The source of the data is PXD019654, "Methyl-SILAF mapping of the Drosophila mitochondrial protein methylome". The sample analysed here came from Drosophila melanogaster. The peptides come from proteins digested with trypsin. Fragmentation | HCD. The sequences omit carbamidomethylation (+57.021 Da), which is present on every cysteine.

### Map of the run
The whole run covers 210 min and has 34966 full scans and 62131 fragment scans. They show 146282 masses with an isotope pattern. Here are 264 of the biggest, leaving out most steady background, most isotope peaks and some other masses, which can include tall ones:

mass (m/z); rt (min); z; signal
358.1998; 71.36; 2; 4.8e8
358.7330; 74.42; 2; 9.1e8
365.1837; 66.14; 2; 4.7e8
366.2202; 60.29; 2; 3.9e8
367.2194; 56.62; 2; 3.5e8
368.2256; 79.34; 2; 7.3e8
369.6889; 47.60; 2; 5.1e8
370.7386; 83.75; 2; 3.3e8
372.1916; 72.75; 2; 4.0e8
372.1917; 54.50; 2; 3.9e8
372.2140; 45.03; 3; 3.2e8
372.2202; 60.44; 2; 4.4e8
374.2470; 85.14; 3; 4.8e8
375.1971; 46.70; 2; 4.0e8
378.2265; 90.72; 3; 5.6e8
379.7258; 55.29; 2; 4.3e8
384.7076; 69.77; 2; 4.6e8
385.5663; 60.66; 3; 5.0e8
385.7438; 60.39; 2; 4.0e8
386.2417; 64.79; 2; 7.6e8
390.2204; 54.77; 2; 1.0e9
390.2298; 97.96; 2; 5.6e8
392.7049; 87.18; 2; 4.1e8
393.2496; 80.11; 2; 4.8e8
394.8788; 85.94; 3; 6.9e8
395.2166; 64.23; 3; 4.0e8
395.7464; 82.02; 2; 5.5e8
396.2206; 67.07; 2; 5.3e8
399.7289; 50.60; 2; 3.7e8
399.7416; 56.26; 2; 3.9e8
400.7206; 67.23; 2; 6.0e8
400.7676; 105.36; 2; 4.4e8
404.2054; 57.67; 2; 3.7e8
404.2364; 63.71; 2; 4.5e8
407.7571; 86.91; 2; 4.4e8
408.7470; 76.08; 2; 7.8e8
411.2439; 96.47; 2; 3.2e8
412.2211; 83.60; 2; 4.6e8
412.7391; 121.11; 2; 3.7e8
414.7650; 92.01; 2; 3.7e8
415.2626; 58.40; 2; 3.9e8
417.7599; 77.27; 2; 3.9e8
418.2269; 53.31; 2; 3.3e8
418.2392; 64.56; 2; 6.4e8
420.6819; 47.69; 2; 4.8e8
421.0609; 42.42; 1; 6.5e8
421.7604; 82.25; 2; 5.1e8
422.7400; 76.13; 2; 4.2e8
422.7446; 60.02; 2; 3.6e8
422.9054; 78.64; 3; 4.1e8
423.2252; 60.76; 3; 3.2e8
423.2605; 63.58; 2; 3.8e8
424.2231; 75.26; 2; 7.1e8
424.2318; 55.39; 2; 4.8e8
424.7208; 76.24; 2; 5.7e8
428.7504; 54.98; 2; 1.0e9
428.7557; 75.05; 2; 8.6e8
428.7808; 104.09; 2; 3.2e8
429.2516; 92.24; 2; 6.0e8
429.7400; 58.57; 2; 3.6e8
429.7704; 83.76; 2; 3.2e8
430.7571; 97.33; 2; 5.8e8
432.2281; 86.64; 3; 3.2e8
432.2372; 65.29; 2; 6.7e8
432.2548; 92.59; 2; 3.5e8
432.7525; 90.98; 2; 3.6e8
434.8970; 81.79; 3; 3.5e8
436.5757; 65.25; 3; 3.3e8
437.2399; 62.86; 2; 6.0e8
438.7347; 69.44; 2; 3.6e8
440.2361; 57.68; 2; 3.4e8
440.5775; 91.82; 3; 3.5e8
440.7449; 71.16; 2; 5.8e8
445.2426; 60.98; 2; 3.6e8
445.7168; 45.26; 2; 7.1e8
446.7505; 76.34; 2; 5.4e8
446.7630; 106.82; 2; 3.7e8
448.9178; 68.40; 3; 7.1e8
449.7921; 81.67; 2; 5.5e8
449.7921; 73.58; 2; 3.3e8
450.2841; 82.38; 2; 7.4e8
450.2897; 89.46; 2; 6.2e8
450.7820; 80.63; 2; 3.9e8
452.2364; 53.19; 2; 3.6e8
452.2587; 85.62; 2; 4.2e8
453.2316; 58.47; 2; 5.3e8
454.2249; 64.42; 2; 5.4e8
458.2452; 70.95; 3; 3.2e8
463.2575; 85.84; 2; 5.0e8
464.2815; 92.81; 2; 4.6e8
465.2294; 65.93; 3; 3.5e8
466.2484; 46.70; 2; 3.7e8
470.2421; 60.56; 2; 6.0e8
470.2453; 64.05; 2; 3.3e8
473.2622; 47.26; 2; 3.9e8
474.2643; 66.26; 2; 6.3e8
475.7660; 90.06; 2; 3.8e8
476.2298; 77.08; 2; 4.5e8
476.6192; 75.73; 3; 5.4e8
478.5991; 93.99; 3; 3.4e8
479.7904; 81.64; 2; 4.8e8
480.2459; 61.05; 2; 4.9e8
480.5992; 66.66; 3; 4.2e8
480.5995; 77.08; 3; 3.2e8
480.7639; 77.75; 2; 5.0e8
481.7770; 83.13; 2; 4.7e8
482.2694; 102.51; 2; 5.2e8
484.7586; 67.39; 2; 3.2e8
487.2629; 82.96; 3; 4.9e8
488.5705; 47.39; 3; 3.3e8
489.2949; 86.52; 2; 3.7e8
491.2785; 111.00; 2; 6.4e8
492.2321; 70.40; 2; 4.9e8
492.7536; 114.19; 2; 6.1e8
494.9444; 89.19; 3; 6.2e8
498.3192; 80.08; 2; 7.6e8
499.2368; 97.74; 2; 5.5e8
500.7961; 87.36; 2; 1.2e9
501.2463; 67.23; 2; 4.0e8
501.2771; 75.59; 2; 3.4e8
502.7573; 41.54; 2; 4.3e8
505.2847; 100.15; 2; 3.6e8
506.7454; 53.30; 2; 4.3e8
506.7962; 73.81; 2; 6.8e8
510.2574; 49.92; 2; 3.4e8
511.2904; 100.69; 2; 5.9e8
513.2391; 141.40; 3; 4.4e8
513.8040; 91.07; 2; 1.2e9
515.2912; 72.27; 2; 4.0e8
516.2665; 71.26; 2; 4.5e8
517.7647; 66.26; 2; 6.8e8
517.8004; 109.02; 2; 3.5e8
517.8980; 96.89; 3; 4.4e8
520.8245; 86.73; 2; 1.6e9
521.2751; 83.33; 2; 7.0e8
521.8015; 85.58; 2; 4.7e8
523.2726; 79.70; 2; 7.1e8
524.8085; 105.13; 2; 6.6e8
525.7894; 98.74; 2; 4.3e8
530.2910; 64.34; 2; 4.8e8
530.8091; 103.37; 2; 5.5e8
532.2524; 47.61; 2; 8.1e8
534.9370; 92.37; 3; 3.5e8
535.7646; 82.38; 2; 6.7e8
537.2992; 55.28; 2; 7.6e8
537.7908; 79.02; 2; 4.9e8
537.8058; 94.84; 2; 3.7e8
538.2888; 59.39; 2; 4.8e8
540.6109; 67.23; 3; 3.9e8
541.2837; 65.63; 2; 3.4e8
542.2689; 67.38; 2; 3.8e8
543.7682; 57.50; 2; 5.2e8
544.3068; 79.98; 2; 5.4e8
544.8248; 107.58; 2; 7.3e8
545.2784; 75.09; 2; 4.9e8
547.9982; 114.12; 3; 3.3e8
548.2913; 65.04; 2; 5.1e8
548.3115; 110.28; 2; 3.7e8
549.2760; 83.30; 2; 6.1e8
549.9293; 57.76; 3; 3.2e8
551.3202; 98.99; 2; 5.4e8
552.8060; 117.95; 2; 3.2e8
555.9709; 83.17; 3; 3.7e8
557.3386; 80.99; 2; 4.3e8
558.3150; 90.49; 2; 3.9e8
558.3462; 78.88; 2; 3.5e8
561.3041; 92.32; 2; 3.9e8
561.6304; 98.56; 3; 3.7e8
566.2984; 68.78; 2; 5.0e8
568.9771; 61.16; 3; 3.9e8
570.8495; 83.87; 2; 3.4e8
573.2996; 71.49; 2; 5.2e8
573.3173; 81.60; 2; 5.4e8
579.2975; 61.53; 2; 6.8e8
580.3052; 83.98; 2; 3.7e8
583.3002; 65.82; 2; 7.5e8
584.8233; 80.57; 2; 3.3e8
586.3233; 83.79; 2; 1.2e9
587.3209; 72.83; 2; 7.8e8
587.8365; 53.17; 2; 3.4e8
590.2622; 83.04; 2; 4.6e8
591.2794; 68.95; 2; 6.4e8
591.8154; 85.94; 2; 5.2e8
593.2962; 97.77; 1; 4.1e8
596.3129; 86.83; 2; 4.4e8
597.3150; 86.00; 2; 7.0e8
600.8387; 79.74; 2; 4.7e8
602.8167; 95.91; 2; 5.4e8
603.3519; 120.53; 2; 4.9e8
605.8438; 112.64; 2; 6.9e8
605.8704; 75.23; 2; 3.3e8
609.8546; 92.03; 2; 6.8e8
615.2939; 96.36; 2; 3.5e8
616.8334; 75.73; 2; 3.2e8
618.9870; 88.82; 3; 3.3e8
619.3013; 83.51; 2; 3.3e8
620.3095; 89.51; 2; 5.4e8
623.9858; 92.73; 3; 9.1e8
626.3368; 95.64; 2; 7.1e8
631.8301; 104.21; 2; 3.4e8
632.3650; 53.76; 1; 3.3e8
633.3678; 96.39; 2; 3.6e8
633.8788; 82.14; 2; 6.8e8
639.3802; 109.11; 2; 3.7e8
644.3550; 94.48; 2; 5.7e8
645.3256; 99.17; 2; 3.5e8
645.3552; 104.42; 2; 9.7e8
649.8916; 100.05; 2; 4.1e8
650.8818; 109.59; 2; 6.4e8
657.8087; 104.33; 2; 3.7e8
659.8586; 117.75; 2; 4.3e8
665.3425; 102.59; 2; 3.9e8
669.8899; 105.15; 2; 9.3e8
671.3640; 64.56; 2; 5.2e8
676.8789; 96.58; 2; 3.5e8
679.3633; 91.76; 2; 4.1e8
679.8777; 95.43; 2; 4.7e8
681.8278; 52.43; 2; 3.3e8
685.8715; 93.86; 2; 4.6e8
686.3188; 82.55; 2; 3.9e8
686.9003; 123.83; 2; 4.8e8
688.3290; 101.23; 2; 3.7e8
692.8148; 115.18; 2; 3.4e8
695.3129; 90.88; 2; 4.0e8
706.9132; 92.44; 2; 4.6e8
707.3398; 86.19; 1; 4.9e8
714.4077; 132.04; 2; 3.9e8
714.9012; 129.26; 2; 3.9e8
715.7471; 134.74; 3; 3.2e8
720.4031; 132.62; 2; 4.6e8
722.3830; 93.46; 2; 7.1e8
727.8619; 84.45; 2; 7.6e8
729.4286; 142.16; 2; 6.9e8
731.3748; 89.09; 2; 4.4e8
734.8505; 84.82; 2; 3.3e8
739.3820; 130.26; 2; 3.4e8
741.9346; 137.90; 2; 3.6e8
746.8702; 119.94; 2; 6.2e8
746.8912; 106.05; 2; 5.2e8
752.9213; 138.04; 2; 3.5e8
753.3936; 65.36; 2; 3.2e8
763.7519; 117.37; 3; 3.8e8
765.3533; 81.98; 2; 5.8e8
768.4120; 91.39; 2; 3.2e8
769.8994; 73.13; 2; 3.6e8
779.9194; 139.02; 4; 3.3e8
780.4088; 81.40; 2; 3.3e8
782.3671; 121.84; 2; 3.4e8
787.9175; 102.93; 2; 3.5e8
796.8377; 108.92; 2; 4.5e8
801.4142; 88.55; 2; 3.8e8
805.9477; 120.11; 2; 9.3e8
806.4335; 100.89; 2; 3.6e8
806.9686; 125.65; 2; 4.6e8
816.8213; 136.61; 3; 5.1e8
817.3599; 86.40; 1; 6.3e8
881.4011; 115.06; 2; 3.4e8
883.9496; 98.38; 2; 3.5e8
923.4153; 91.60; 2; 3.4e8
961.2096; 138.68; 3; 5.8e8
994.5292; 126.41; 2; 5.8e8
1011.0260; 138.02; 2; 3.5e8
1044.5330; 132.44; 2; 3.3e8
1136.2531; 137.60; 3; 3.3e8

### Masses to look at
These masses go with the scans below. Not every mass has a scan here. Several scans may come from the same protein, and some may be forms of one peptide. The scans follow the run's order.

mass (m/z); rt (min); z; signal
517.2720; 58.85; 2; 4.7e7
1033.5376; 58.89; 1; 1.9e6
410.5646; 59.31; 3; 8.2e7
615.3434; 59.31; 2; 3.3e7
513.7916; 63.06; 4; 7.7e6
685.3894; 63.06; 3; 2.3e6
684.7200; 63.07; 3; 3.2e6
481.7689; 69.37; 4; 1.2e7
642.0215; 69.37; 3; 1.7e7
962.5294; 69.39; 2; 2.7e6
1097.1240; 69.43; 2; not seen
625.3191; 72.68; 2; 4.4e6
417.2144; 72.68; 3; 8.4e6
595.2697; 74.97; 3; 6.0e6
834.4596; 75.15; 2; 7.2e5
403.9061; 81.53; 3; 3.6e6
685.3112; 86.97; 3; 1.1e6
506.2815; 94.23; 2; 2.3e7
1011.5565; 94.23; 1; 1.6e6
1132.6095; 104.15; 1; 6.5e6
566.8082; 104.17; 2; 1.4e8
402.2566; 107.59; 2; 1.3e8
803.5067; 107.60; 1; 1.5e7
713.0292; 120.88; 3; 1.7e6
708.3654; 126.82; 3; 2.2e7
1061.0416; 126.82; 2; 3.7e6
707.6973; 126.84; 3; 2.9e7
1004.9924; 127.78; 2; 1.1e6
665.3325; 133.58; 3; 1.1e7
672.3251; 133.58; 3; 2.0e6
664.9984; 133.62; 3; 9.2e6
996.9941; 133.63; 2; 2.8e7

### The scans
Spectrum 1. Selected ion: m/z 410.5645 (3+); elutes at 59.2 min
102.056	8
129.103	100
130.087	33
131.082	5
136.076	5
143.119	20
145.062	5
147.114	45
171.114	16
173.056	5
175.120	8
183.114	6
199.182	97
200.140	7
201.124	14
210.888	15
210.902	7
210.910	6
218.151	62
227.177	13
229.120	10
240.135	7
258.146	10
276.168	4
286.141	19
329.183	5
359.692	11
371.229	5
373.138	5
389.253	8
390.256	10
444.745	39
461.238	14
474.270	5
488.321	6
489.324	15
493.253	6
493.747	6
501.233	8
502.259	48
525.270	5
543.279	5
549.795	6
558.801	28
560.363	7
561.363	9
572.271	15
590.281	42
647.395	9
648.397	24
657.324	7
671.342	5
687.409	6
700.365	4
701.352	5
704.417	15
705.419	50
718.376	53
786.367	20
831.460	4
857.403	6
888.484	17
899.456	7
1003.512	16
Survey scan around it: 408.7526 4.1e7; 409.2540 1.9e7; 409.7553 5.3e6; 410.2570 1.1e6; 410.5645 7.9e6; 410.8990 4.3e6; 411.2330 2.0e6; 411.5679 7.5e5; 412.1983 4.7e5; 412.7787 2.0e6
Match: IIDGLKENEAK (high, 99%)
Assigned peaks:
147.114,y1
218.151,y2
461.238,y4
590.281,y5
718.376,y6
359.692,y6^2
831.460,y7
888.484,y8
444.745,y8^2
1003.512,y9
502.259,y9^2
558.801,y10^2
227.177,b2
129.103,y1-H2O
130.087,y1-NH3
200.140,y2-H2O
201.124,y2-NH3
329.183,y3-H2O
572.271,y5-H2O
700.365,y6-H2O
701.352,y6-NH3
493.253,y9-H2O^2
493.747,y9-NH3^2
549.795,y10-H2O^2
199.182,a2
143.119,int(GL-CO)
145.062,int(DG-CO)
171.114,int(GL)
173.056,int(DG)
229.120,int(ID)
240.135,int(KE-H2O)
258.146,int(KE)
286.141,int(IDG)
371.229,int(LKE)
373.138,int(ENE)
501.233,int(KENE)
102.056,immonium E

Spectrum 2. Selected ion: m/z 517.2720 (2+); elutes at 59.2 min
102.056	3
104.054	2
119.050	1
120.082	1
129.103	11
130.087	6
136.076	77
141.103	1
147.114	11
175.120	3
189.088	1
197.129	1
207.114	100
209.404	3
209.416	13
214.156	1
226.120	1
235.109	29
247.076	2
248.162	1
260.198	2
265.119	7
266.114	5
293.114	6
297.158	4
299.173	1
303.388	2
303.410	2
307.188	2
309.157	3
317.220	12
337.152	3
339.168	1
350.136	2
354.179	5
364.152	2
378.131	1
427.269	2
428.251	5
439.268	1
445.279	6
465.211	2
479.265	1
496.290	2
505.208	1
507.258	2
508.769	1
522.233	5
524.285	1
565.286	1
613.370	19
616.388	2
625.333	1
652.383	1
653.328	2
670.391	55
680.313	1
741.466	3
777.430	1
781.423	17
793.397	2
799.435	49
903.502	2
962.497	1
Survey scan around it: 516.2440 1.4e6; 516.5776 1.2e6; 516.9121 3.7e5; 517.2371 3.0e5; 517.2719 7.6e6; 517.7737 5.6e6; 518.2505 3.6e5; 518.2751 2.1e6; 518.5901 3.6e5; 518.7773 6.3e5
Match: AYEGPAQGIK (high, 99%)
Assigned peaks:
147.114,y1
260.198,y2
317.220,y3
445.279,y4
613.370,y6
307.188,y6^2
670.391,y7
799.435,y8
962.497,y9
235.109,b2
364.152,b3
129.103,y1-H2O
130.087,y1-NH3
427.269,y4-H2O
428.251,y4-NH3
781.423,y8-H2O
207.114,a2
226.120,int(GPA)
265.119,int(YE-CO)
293.114,int(YE)
297.158,int(PAQ)
299.173,int(QGI)
350.136,int(YEG)
354.179,int(GPAQ)
102.056,immonium E
136.076,immonium Y

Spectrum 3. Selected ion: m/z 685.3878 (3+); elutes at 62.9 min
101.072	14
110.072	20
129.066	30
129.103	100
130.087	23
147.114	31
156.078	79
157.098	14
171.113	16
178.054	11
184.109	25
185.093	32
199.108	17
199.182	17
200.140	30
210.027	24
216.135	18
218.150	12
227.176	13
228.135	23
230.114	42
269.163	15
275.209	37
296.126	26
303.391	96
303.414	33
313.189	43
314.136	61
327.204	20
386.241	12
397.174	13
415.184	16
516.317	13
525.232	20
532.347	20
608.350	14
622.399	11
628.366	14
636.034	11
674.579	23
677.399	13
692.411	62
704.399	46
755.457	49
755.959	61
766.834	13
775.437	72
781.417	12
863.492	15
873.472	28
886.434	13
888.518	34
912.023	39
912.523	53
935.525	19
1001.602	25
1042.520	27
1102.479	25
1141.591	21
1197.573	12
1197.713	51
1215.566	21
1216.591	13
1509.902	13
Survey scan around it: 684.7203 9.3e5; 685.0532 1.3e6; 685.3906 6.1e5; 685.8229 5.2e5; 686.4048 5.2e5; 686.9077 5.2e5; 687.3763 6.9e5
Match: GATPTDPSKPVLLAGDKEKK picked at isotope +2 (high, 99%)
Assigned peaks:
147.114,y1
275.209,y2
532.347,y4
704.399,y6
775.437,y7
888.518,y8
1001.602,y9
1197.713,y11
1509.902,y14
755.457,y14^2
863.492,y16^2
912.023,y17^2
608.350,y17^3
129.066,b2
230.114,b3
129.103,y1-H2O
130.087,y1-NH3
386.241,y3-H2O
525.232,b6-H2O
101.072,a2
296.126,int(PTD-H2O)
313.189,int(PSK)
314.136,int(PTD)
415.184,int(TPTD)
622.399,int(PSKPVL)
755.959,y14^2+i
912.523,y17^2+i

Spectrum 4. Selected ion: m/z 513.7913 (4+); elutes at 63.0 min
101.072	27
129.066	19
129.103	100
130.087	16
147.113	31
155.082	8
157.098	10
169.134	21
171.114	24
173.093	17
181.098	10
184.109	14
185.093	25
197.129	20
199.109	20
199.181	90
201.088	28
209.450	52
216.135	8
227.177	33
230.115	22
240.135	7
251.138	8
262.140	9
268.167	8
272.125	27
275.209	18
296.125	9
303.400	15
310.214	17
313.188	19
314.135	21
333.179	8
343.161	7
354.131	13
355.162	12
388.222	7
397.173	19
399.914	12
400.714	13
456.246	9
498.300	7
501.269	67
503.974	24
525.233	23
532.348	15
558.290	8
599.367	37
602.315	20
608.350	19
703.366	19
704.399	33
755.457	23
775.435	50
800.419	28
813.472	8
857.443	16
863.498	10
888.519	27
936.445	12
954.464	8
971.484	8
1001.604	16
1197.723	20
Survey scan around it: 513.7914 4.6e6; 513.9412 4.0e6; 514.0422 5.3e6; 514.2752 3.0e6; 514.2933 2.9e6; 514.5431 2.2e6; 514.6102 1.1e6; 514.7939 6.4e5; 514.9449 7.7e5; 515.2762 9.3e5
Match: GATPTDPSKPVLLAGDKEKK (high, 99%)
Assigned peaks:
147.113,y1
275.209,y2
532.348,y4
704.399,y6
775.435,y7
388.222,y7^2
888.519,y8
1001.604,y9
1197.723,y11
599.367,y11^2
399.914,y11^3
755.457,y14^2
503.974,y14^3
863.498,y16^2
608.350,y17^3
129.066,b2
230.115,b3
129.103,y1-H2O
130.087,y1-NH3
525.233,b6-H2O
101.072,a2
296.125,int(PTD-H2O)
310.214,int(PVL)
313.188,int(PSK)
314.135,int(PTD)
Apparently also in the isolation window: IIAEAANGPTTPAADK/3 at m/z 513.94, with b2 227.177, y2 262.140, y3 333.179, y5 501.269, y6 602.315, y7 703.366, y8 800.419, y9 857.443, y10 971.484

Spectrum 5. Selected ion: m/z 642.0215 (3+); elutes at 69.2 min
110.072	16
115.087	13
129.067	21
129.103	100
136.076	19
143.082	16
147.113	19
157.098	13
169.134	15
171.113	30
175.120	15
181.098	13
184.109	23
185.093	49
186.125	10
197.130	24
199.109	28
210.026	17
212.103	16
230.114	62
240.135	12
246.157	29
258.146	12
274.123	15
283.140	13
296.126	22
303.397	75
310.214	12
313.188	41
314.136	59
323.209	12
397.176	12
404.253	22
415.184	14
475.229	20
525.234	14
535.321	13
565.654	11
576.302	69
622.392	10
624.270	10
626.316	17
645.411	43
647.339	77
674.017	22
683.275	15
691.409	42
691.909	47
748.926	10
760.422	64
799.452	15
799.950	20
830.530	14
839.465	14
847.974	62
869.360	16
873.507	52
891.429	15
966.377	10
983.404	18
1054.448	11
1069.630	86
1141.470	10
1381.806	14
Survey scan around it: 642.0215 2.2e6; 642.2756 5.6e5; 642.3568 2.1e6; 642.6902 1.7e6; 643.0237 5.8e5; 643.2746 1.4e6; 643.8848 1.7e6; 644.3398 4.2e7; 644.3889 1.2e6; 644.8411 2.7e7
Against scan 4, the neutral mass is about 128.09 Da lighter. Recurring here: scan 4's b2, b3 and y1. Shifted by that mass: that scan's y4 to 404.253 (y3 here), y6 to 576.302 (y5 here), y7 to 647.339 (y6 here), y8 to 760.422 (y7 here), y9 to 873.507 (y8 here).
Match: GATPTDPSKPVLLAGDKEK (high, 99%)
Assigned peaks:
147.113,y1
404.253,y3
576.302,y5
647.339,y6
760.422,y7
873.507,y8
1069.630,y10
535.321,y10^2
1381.806,y13
691.409,y13^2
748.926,y14^2
799.452,y15^2
847.974,y16^2
565.654,y16^3
129.067,b2
230.114,b3
129.103,y1-H2O
258.146,y2-H2O
839.465,y16-NH3^2
212.103,b3-H2O
525.234,b6-H2O
157.098,int(PS-CO)
169.134,int(PV-CO)
171.113,int(TP-CO)
181.098,int(TP-H2O)
185.093,int(PS)
197.130,int(PV)
199.109,int(TP)
296.126,int(PTD-H2O)
310.214,int(PVL)
313.188,int(PSK)
314.136,int(PTD)
415.184,int(TPTD)
622.392,int(PSKPVL)
626.316,int(PTDPSK)
691.909,y13^2+i
799.950,y15^2+i

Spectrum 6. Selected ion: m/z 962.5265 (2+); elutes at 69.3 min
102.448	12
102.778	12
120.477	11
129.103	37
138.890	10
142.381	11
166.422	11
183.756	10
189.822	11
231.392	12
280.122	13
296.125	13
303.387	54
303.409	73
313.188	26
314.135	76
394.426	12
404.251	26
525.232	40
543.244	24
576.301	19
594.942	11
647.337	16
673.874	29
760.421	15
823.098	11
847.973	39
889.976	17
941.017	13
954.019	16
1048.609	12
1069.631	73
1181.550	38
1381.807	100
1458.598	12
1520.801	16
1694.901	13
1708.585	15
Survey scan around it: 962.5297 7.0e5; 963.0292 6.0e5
Same neutral mass as scan 5, in a different charge state and at about the same time. The peaks in common include that scan's y3, y5, y6, y7, y10, y13 and y16^2.
Match: GATPTDPSKPVLLAGDKEK (fairly high, 90%)
Assigned peaks:
404.251,y3
576.301,y5
647.337,y6
760.421,y7
1069.631,y10
1381.807,y13
847.973,y16^2
543.244,b6
1520.801,b16
129.103,y1-H2O
889.976,y17-NH3^2
525.232,b6-H2O
954.019,p-NH3^2
296.125,int(PTD-H2O)
313.188,int(PSK)
314.135,int(PTD)

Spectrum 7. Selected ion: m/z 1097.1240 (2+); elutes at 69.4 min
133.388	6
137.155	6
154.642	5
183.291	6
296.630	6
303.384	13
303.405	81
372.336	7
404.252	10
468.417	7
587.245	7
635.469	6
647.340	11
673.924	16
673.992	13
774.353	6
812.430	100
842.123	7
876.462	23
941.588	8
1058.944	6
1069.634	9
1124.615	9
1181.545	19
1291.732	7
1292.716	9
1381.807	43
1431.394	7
Against scan 5, the neutral mass is about 269.19 Da heavier. Shared peaks include that scan's y3, y6, y10 and y13.
Match: LRGATPTDPSKPVLLAGDKEK (low, 60%)
Assigned peaks:
404.252,y3
647.340,y6
1069.634,y10
1381.807,y13
812.430,b8
1124.615,b11

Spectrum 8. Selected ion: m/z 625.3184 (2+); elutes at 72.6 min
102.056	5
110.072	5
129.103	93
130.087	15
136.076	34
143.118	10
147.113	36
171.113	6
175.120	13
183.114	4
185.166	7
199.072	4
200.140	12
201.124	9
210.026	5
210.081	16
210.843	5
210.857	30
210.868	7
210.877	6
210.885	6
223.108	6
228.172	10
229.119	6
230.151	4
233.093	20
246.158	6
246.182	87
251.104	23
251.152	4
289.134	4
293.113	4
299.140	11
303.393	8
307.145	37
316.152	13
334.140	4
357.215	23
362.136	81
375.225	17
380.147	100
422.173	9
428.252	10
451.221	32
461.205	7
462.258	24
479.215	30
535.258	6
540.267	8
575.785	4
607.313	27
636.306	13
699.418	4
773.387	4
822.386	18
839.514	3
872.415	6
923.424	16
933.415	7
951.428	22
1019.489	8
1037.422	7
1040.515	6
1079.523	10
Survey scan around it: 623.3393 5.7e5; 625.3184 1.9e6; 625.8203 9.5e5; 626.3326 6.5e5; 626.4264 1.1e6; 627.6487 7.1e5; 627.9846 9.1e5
Match: VAKEWTLDCK (high, 99%)
Assigned peaks:
147.113,y1
307.145,y2
422.173,y3
535.258,y4
636.306,y5
822.386,y6
951.428,y7
1079.523,y8
540.267,y8^2
575.785,y9^2
171.113,b2
428.252,b4
129.103,y1-H2O
130.087,y1-NH3
289.134,y2-H2O
933.415,y7-H2O
143.118,a2
102.056,immonium E

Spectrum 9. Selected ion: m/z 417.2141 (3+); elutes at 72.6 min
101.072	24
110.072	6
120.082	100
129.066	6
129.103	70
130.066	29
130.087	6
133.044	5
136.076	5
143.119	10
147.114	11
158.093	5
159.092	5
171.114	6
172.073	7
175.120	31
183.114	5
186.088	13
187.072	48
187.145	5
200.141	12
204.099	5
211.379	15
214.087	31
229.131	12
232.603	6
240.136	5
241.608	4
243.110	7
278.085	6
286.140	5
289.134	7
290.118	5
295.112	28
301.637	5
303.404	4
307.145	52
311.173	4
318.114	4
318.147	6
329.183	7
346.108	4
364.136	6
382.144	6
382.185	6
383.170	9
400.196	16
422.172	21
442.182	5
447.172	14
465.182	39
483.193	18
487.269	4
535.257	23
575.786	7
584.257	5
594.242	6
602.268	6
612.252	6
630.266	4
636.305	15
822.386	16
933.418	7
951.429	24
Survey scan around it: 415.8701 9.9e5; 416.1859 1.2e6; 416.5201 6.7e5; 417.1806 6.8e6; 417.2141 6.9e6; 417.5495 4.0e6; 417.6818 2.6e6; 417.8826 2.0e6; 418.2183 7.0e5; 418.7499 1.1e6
The same neutral mass as scan 8, in a different charge state and at about the same time. Shared peaks include scan 8's y1, y2, y3, y4, y5, y6, y7 and y9^2.
Match: VAKEWTLDCK (high, 99%)
Assigned peaks:
147.114,y1
307.145,y2
422.172,y3
535.257,y4
636.305,y5
822.386,y6
951.429,y7
575.786,y9^2
171.114,b2
129.103,y1-H2O
130.087,y1-NH3
289.134,y2-H2O
290.118,y2-NH3
933.418,y7-H2O
143.119,a2
311.173,int(AKE-H2O)
329.183,int(AKE)
133.044,immonium C(cam)
159.092,immonium W

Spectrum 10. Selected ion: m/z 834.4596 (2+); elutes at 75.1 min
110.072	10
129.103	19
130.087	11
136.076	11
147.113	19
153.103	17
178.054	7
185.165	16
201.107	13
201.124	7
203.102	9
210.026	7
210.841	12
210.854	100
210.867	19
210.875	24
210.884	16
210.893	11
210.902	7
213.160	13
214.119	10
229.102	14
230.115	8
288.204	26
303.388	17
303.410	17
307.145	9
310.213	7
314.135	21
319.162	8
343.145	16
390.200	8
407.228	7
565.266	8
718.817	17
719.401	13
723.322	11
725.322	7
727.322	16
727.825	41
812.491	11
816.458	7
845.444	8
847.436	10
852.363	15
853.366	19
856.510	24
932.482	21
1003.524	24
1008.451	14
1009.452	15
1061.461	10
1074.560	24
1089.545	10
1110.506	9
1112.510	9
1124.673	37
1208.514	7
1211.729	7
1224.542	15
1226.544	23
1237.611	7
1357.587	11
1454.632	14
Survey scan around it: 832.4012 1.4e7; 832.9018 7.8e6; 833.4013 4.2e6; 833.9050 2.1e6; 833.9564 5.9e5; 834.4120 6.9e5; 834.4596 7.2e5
Match: GATPTDPSKPVLLAGDK picked at isotope +1 (fairly high, 90%)
Assigned peaks:
147.113,y1
319.162,y3
390.200,y4
812.491,y8
1124.673,y11
719.401,y14^2
230.115,b3
727.322,b8
129.103,y1-H2O
130.087,y1-NH3

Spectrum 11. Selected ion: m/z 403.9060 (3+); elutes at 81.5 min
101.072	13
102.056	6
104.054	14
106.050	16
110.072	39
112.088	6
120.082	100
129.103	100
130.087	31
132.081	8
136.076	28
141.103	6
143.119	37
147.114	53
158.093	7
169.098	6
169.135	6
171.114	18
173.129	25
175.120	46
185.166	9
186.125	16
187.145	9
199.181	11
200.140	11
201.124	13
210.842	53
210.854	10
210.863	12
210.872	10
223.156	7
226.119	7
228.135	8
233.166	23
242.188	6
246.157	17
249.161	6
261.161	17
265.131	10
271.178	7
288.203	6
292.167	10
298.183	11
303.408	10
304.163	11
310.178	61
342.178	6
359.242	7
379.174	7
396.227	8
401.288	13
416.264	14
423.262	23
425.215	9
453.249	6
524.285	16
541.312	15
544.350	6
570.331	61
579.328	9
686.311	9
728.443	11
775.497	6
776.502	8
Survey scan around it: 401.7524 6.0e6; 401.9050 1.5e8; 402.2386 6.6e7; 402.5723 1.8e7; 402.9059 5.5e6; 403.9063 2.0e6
Match: AKAVNGVFLYK (high, 99%)
Assigned peaks:
147.114,y1
310.178,y2
423.262,y3
570.331,y4
200.140,b2
271.178,b3
541.312,b6
129.103,y1-H2O
130.087,y1-NH3
292.167,y2-H2O
524.285,b6-NH3
342.178,int(AVNG)
120.082,immonium F
136.076,immonium Y

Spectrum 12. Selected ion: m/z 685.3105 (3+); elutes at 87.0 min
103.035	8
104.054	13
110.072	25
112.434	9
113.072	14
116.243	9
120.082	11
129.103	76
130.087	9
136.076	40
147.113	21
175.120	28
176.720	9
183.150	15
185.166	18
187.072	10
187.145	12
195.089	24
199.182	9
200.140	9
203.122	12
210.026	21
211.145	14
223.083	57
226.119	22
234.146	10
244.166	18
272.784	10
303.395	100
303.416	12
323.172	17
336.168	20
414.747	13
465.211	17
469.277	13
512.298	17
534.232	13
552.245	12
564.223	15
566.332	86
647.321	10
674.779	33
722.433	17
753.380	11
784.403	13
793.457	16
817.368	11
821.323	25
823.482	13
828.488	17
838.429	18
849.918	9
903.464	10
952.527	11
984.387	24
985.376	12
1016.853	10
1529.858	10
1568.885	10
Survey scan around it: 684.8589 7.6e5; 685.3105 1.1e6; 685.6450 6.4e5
Match: unassigned

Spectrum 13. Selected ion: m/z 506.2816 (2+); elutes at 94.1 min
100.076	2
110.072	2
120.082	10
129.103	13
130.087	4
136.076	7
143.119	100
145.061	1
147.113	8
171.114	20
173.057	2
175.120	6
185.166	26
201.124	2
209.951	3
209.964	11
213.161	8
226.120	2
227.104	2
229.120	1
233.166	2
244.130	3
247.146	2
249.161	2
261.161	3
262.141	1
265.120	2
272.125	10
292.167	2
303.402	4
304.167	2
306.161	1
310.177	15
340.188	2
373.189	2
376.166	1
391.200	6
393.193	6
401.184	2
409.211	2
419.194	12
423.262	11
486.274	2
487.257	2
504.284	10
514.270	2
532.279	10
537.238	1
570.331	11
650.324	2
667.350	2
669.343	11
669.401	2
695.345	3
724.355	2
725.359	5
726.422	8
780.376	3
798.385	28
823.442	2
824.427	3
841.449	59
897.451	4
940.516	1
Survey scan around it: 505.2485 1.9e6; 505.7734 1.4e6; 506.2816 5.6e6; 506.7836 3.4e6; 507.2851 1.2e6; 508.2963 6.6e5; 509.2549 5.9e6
Compared with scan 11, the neutral mass is about 198.15 Da lighter. The peaks in common include scan 11's y1, y2, y3 and y4.
Match: AVN[+0.9840]GVFLYK (high, 99%)
Assigned peaks:
147.113,y1
310.177,y2
423.262,y3
570.331,y4
669.401,y5
726.422,y6
841.449,y7
940.516,y8
171.114,b2
129.103,y1-H2O
130.087,y1-NH3
292.167,y2-H2O
824.427,y7-NH3
143.119,a2
145.061,int(N[+0.9840]G-CO)
173.057,int(N[+0.9840]G)
233.166,int(FL-CO)
247.146,int(VF)
261.161,int(FL)
272.125,int(VN[+0.9840]G)
304.167,int(GVF)
419.194,int(N[+0.9840]GVF)
120.082,immonium F
136.076,immonium Y

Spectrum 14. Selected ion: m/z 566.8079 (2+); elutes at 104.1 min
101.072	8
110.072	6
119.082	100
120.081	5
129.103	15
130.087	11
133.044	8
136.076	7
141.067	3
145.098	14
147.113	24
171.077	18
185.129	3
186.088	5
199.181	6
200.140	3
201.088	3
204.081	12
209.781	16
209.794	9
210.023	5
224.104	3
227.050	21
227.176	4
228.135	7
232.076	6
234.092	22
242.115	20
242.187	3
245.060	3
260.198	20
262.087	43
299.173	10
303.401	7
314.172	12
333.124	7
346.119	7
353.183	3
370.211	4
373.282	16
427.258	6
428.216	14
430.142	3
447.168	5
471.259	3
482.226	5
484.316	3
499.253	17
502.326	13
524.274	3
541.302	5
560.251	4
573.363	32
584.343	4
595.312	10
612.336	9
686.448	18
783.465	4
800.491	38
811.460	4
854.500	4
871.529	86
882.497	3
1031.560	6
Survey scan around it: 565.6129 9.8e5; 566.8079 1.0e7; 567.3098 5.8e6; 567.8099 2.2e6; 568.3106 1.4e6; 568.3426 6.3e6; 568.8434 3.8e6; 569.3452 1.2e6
Match: TCANLAEILK (high, 99%)
Assigned peaks:
147.113,y1
260.198,y2
373.282,y3
502.326,y4
573.363,y5
686.448,y6
800.491,y7
871.529,y8
1031.560,y9
262.087,b2
333.124,b3
447.168,b4
560.251,b5
129.103,y1-H2O
130.087,y1-NH3
242.187,y2-H2O
484.316,y4-H2O
783.465,y7-NH3
854.500,y8-NH3
427.258,y8-H2O^2
430.142,b4-NH3
234.092,a2
185.129,int(LA)
186.088,int(AN)
199.181,int(IL-CO)
200.140,int(NL-CO)
201.088,int(AE)
204.081,int(CA-CO)
227.176,int(IL)
228.135,int(NL)
232.076,int(CA)
299.173,int(ANL)
314.172,int(LAE)
346.119,int(CAN)
370.211,int(ANLA)
428.216,int(NLAE)
133.044,immonium C(cam)

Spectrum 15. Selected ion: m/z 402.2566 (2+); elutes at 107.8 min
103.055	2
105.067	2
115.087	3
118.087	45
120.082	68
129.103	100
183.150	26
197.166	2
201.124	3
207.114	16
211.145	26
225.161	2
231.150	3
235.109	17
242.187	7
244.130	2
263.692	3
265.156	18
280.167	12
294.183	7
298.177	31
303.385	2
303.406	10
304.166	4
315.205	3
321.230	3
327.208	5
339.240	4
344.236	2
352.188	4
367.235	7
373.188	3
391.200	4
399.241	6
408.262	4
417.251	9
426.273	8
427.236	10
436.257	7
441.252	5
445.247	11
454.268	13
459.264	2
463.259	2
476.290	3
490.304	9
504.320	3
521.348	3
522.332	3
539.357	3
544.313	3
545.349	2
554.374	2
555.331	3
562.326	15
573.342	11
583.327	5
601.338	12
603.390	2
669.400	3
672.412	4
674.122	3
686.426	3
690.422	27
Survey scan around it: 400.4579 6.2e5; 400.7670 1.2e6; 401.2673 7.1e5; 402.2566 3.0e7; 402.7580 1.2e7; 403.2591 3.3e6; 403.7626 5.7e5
Match: IKPLSFV (high, 99%)
Assigned peaks:
118.087,y1
265.156,y2
352.188,y3
562.326,y5
690.422,y6
242.187,b2
339.240,b3
539.357,b5
686.426,b6
544.313,y5-H2O
672.412,y6-H2O
225.161,b2-NH3
321.230,b3-H2O
521.348,b5-H2O
522.332,b5-NH3
669.400,b6-NH3
280.167,int(PLS-H2O)
298.177,int(PLS)
426.273,int(KPLS)
445.247,int(PLSF)
120.082,immonium F

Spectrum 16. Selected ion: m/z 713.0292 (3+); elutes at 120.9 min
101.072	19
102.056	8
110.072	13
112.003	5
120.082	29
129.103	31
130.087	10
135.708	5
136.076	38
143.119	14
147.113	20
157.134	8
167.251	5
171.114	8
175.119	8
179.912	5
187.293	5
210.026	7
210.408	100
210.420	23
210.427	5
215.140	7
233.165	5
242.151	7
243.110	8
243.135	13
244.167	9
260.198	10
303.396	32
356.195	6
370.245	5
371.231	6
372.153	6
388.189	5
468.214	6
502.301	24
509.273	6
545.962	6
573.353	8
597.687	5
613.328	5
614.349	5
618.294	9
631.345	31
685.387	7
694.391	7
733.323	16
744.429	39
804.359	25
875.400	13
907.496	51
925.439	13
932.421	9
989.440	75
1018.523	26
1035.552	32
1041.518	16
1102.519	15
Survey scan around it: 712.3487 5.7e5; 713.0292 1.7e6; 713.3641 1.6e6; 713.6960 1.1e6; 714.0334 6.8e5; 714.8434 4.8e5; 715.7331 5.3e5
Match: KGM[+15.9949]ADVDAAGGIQYLENQLK (high, 99%)
Assigned peaks:
147.113,y1
260.198,y2
502.301,y4
631.345,y5
744.429,y6
907.496,y7
1035.552,y8
618.294,b6
733.323,b7
804.359,b8
875.400,b9
932.421,b10
989.440,b11
1102.519,b12
129.103,y1-H2O
130.087,y1-NH3
370.245,y3-H2O
371.231,y3-NH3
613.328,y5-H2O
1018.523,y8-NH3
509.273,y8-H2O^2
925.439,b11-CH4SO
143.119,int(GI-CO)
171.114,int(GI)
215.140,int(LE-CO)
242.151,int(IQ)
243.110,int(NQ)
243.135,int(LE)
356.195,int(NQL)
372.153,int(ENQ)
101.072,immonium Q
102.056,immonium E
136.076,immonium Y

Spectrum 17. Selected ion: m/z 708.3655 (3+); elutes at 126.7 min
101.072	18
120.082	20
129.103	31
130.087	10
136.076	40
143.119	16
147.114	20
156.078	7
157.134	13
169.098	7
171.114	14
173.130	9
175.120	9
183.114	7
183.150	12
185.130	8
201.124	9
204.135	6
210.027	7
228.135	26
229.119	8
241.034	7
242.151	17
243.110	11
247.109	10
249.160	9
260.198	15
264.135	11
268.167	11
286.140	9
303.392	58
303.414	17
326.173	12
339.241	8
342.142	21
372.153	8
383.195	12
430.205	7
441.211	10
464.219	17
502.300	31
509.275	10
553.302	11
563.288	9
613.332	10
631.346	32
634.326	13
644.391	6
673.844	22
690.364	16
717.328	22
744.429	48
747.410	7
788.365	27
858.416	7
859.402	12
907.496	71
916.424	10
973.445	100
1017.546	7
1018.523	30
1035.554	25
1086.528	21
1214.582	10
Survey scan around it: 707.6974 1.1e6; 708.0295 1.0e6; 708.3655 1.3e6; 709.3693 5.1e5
Match: KGMADVDAAGGIQYLENQLK picked at isotope +2 (high, 99%)
Assigned peaks:
147.114,y1
260.198,y2
502.300,y4
631.346,y5
744.429,y6
907.496,y7
1035.554,y8
717.328,b7
788.365,b8
859.402,b9
430.205,b9^2
916.424,b10
973.445,b11
1086.528,b12
1214.582,b13
129.103,y1-H2O
130.087,y1-NH3
613.332,y5-H2O
1017.546,y8-H2O
1018.523,y8-NH3
509.275,y8-H2O^2
169.098,b2-NH3
858.416,b17-H2O^2
143.119,int(GI-CO)
171.114,int(GI)
228.135,int(GGI)
242.151,int(IQ)
243.110,int(NQ)
286.140,int(ADV)
372.153,int(ENQ)
101.072,immonium Q
136.076,immonium Y

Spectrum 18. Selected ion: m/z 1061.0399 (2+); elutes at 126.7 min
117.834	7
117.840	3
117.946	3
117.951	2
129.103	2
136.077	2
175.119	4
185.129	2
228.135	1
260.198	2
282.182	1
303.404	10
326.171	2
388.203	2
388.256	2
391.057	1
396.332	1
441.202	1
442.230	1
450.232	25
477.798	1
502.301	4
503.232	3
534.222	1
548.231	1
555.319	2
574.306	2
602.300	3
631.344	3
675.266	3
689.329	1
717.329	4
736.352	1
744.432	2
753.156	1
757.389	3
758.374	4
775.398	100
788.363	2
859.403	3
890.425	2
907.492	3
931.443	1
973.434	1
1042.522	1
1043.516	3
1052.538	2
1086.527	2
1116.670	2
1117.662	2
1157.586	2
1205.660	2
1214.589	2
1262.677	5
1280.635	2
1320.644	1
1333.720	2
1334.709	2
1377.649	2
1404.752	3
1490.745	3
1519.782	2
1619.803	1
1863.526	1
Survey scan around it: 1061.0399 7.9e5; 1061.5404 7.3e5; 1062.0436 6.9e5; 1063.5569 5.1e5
Compared with scan 16, this peptide measures about 16.00 Da lighter. Recurring here: that scan's y2, y4, y5, y6 and y7. Moved by the same mass: that scan's b6 to 602.300, b7 to 717.329, b8 to 788.363, b9 to 859.403, b11 to 973.434.
Match: KGMADVDAAGGIQYLENQLK (high, 99%)
Assigned peaks:
260.198,y2
388.256,y3
502.301,y4
631.344,y5
744.432,y6
907.492,y7
1205.660,y10
1262.677,y11
1333.720,y12
1404.752,y13
1519.782,y14
388.203,b4
503.232,b5
602.300,b6
717.329,b7
788.363,b8
859.403,b9
973.434,b11
1086.527,b12
1214.589,b13
1377.649,b14
689.329,b14^2
1490.745,b15
1619.803,b16
931.443,b18^2
129.103,y1-H2O
574.306,a6
1052.538,p-NH3^2
228.135,int(GGI)
136.077,immonium Y

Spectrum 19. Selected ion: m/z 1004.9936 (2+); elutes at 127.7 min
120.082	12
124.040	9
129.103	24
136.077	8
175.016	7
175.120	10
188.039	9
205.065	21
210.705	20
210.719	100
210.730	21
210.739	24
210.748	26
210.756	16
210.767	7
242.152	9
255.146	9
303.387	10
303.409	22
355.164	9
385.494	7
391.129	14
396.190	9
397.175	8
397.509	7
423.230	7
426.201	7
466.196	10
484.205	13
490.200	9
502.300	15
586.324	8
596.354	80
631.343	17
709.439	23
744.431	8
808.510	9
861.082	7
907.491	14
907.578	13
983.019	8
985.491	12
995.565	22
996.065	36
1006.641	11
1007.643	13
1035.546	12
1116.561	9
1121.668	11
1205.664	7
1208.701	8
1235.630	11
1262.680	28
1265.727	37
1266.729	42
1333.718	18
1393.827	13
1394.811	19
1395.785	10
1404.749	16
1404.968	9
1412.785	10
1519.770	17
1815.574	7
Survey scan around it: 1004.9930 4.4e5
Relative to scan 16, this peptide measures about 128.09 Da lighter. Recurring here: scan 16's y4, y5, y6, y7 and y8. Shifted by that mass: that scan's b6 to 490.200 (b5 here).
Match: GM[+15.9949]ADVDAAGGIQYLENQLK (high, 99%)
Assigned peaks:
502.300,y4
631.343,y5
744.431,y6
907.491,y7
1035.546,y8
1205.664,y10
1262.680,y11
1333.718,y12
1404.749,y13
1519.770,y14
205.065,b2
391.129,b4
490.200,b5
129.103,y1-H2O
426.201,b5-CH4SO
136.077,immonium Y

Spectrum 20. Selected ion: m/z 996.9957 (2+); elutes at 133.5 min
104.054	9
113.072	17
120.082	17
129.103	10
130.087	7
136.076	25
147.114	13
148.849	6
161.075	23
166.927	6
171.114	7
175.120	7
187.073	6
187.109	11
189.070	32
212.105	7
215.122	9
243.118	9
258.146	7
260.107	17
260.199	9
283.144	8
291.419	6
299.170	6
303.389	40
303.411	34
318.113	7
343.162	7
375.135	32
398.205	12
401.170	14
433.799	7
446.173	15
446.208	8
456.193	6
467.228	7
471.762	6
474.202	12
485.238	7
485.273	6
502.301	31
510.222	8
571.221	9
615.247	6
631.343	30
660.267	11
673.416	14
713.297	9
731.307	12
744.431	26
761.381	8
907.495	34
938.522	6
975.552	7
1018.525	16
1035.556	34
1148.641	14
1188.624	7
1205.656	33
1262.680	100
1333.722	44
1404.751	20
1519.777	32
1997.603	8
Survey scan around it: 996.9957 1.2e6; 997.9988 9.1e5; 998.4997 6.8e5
Relative to scan 19, the neutral mass is about 16.00 Da lighter. Recurring here: that scan's y6, y7, y8, y10, y11, y12, y13 and y14. Moved by the same mass: scan 19's b2 to 189.070, b4 to 375.135, b5 to 474.202.
Match: GMADVDAAGGIQYLENQLK (high, 99%)
Assigned peaks:
147.114,y1
260.199,y2
502.301,y4
631.343,y5
744.431,y6
907.495,y7
1035.556,y8
1148.641,y9
1205.656,y10
1262.680,y11
1333.722,y12
1404.751,y13
1519.777,y14
189.070,b2
260.107,b3
375.135,b4
474.202,b5
660.267,b7
731.307,b8
129.103,y1-H2O
130.087,y1-NH3
485.273,y4-NH3
1018.525,y8-NH3
1188.624,y10-NH3
456.193,b5-H2O
571.221,b6-H2O
713.297,b8-H2O
161.075,a2
446.208,a5
171.114,int(GI)
187.073,int(AD)
299.170,int(GIQ)
318.113,int(MAD)
401.170,int(ADVD)
485.238,int(LENQ)
104.054,immonium M
136.076,immonium Y

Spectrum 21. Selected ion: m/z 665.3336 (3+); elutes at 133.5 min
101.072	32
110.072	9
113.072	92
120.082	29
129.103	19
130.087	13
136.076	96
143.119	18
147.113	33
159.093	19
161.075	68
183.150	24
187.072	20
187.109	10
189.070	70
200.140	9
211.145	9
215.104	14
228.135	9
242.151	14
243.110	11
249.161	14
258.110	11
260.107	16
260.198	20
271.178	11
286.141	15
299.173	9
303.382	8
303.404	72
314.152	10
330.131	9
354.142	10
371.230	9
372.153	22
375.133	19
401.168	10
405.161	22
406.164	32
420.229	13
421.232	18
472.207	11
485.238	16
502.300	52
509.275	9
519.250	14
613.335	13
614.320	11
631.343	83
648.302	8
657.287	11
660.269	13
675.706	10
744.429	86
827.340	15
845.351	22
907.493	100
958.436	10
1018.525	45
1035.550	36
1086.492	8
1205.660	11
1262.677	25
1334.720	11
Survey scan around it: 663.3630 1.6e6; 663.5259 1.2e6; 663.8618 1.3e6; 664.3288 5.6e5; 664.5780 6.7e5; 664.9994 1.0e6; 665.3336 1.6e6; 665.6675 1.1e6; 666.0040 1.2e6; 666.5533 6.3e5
Match: GMADVDAAGGIQYLENQLK picked at isotope +1 (high, 99%)
Assigned peaks:
147.113,y1
260.198,y2
502.300,y4
631.343,y5
744.429,y6
907.493,y7
1035.550,y8
1205.660,y10
1262.677,y11
189.070,b2
260.107,b3
375.133,b4
660.269,b7
845.351,b10
958.436,b11
1086.492,b12
129.103,y1-H2O
130.087,y1-NH3
371.230,y3-NH3
613.335,y5-H2O
614.320,y5-NH3
1018.525,y8-NH3
509.275,y8-H2O^2
827.340,b10-H2O
161.075,a2
187.072,int(AD)
187.109,int(DV-CO)
215.104,int(DV)
228.135,int(GGI)
242.151,int(IQ)
243.110,int(NQ)
258.110,int(DAA)
286.141,int(ADV)
299.173,int(GIQ)
330.131,int(DVD)
354.142,int(ENQ-H2O)
372.153,int(ENQ)
401.168,int(ADVD)
485.238,int(LENQ)
101.072,immonium Q
136.076,immonium Y

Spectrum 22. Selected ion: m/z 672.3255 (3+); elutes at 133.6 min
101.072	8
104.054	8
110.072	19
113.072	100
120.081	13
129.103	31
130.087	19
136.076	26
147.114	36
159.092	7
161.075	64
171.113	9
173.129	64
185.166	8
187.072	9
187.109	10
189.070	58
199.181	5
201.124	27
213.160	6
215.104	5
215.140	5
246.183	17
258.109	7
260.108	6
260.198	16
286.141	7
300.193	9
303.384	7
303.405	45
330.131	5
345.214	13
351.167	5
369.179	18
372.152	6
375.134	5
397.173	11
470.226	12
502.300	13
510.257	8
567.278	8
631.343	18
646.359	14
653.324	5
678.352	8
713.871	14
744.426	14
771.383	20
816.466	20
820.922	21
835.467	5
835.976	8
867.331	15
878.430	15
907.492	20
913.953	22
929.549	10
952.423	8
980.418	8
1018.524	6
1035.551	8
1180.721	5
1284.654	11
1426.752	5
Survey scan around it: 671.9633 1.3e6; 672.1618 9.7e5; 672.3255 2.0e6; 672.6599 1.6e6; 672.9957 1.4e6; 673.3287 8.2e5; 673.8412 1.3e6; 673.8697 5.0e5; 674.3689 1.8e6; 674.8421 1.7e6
Match: none found

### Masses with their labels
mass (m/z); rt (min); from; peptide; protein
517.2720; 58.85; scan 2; AYEGPAQGIK; GEO07753p1 (Q9VY92)
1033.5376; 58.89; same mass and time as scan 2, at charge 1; AYEGPAQGIK; GEO07753p1 (Q9VY92)
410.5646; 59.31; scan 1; IIDGLKENEAK; GEO07753p1 (Q9VY92)
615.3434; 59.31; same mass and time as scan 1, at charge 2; IIDGLKENEAK; GEO07753p1 (Q9VY92)
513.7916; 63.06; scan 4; GATPTDPSKPVLLAGDKEKK; FI03684p (B5RIN9)
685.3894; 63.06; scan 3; GATPTDPSKPVLLAGDKEKK picked at isotope +2; FI03684p (B5RIN9)
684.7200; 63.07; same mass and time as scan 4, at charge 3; GATPTDPSKPVLLAGDKEKK; FI03684p (B5RIN9)
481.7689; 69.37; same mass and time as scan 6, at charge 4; GATPTDPSKPVLLAGDKEK; FI03684p (B5RIN9)
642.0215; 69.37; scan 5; GATPTDPSKPVLLAGDKEK; FI03684p (B5RIN9)
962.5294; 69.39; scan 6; GATPTDPSKPVLLAGDKEK; FI03684p (B5RIN9)
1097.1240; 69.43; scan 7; LRGATPTDPSKPVLLAGDKEK (uncertain); FI03684p (B5RIN9), if the peptide is right
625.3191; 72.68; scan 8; VAKEWTLDCK; GEO07753p1 (Q9VY92)
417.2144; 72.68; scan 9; VAKEWTLDCK; GEO07753p1 (Q9VY92)
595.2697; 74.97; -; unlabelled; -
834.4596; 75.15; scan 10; GATPTDPSKPVLLAGDK picked at isotope +1; FI03684p (B5RIN9)
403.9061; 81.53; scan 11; AKAVNGVFLYK; GEO07753p1 (Q9VY92)
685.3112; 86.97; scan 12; unlabelled; -
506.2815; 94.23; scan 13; AVN[+0.9840]GVFLYK; GEO07753p1 (Q9VY92)
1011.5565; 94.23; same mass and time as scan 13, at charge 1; AVN[+0.9840]GVFLYK; GEO07753p1 (Q9VY92)
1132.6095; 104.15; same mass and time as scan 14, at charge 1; TCANLAEILK; FI03684p (B5RIN9)
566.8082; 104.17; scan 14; TCANLAEILK; FI03684p (B5RIN9)
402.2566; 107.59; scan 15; IKPLSFV; FI03684p (B5RIN9)
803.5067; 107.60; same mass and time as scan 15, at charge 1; IKPLSFV; FI03684p (B5RIN9)
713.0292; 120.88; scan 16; KGM[+15.9949]ADVDAAGGIQYLENQLK; FI03684p (B5RIN9)
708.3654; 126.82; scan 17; KGMADVDAAGGIQYLENQLK picked at isotope +2; FI03684p (B5RIN9)
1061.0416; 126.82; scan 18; KGMADVDAAGGIQYLENQLK; FI03684p (B5RIN9)
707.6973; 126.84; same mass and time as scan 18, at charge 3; KGMADVDAAGGIQYLENQLK; FI03684p (B5RIN9)
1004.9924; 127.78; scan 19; GM[+15.9949]ADVDAAGGIQYLENQLK; FI03684p (B5RIN9)
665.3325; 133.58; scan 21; GMADVDAAGGIQYLENQLK picked at isotope +1; FI03684p (B5RIN9)
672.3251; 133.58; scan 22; unlabelled; -
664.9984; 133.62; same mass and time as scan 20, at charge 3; GMADVDAAGGIQYLENQLK; FI03684p (B5RIN9)
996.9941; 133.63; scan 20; GMADVDAAGGIQYLENQLK; FI03684p (B5RIN9)

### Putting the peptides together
- Scans 1, 2, 8, 9, 11 and 13: 5 peptides of GEO07753p1 (Dmel\CG11151, Q9VY92). These scans cover residues 12-33, 40-49 and 53-62 of its 115 residues.
- Scans 3, 4, 5, 6, 10, 14, 15, 16, 17, 18, 19, 20 and 21: 7 peptides of FI03684p (CG10512-RA, B5RIN9). These scans cover residues 448-503 of its 503 residues. Scan 7 may belong here too.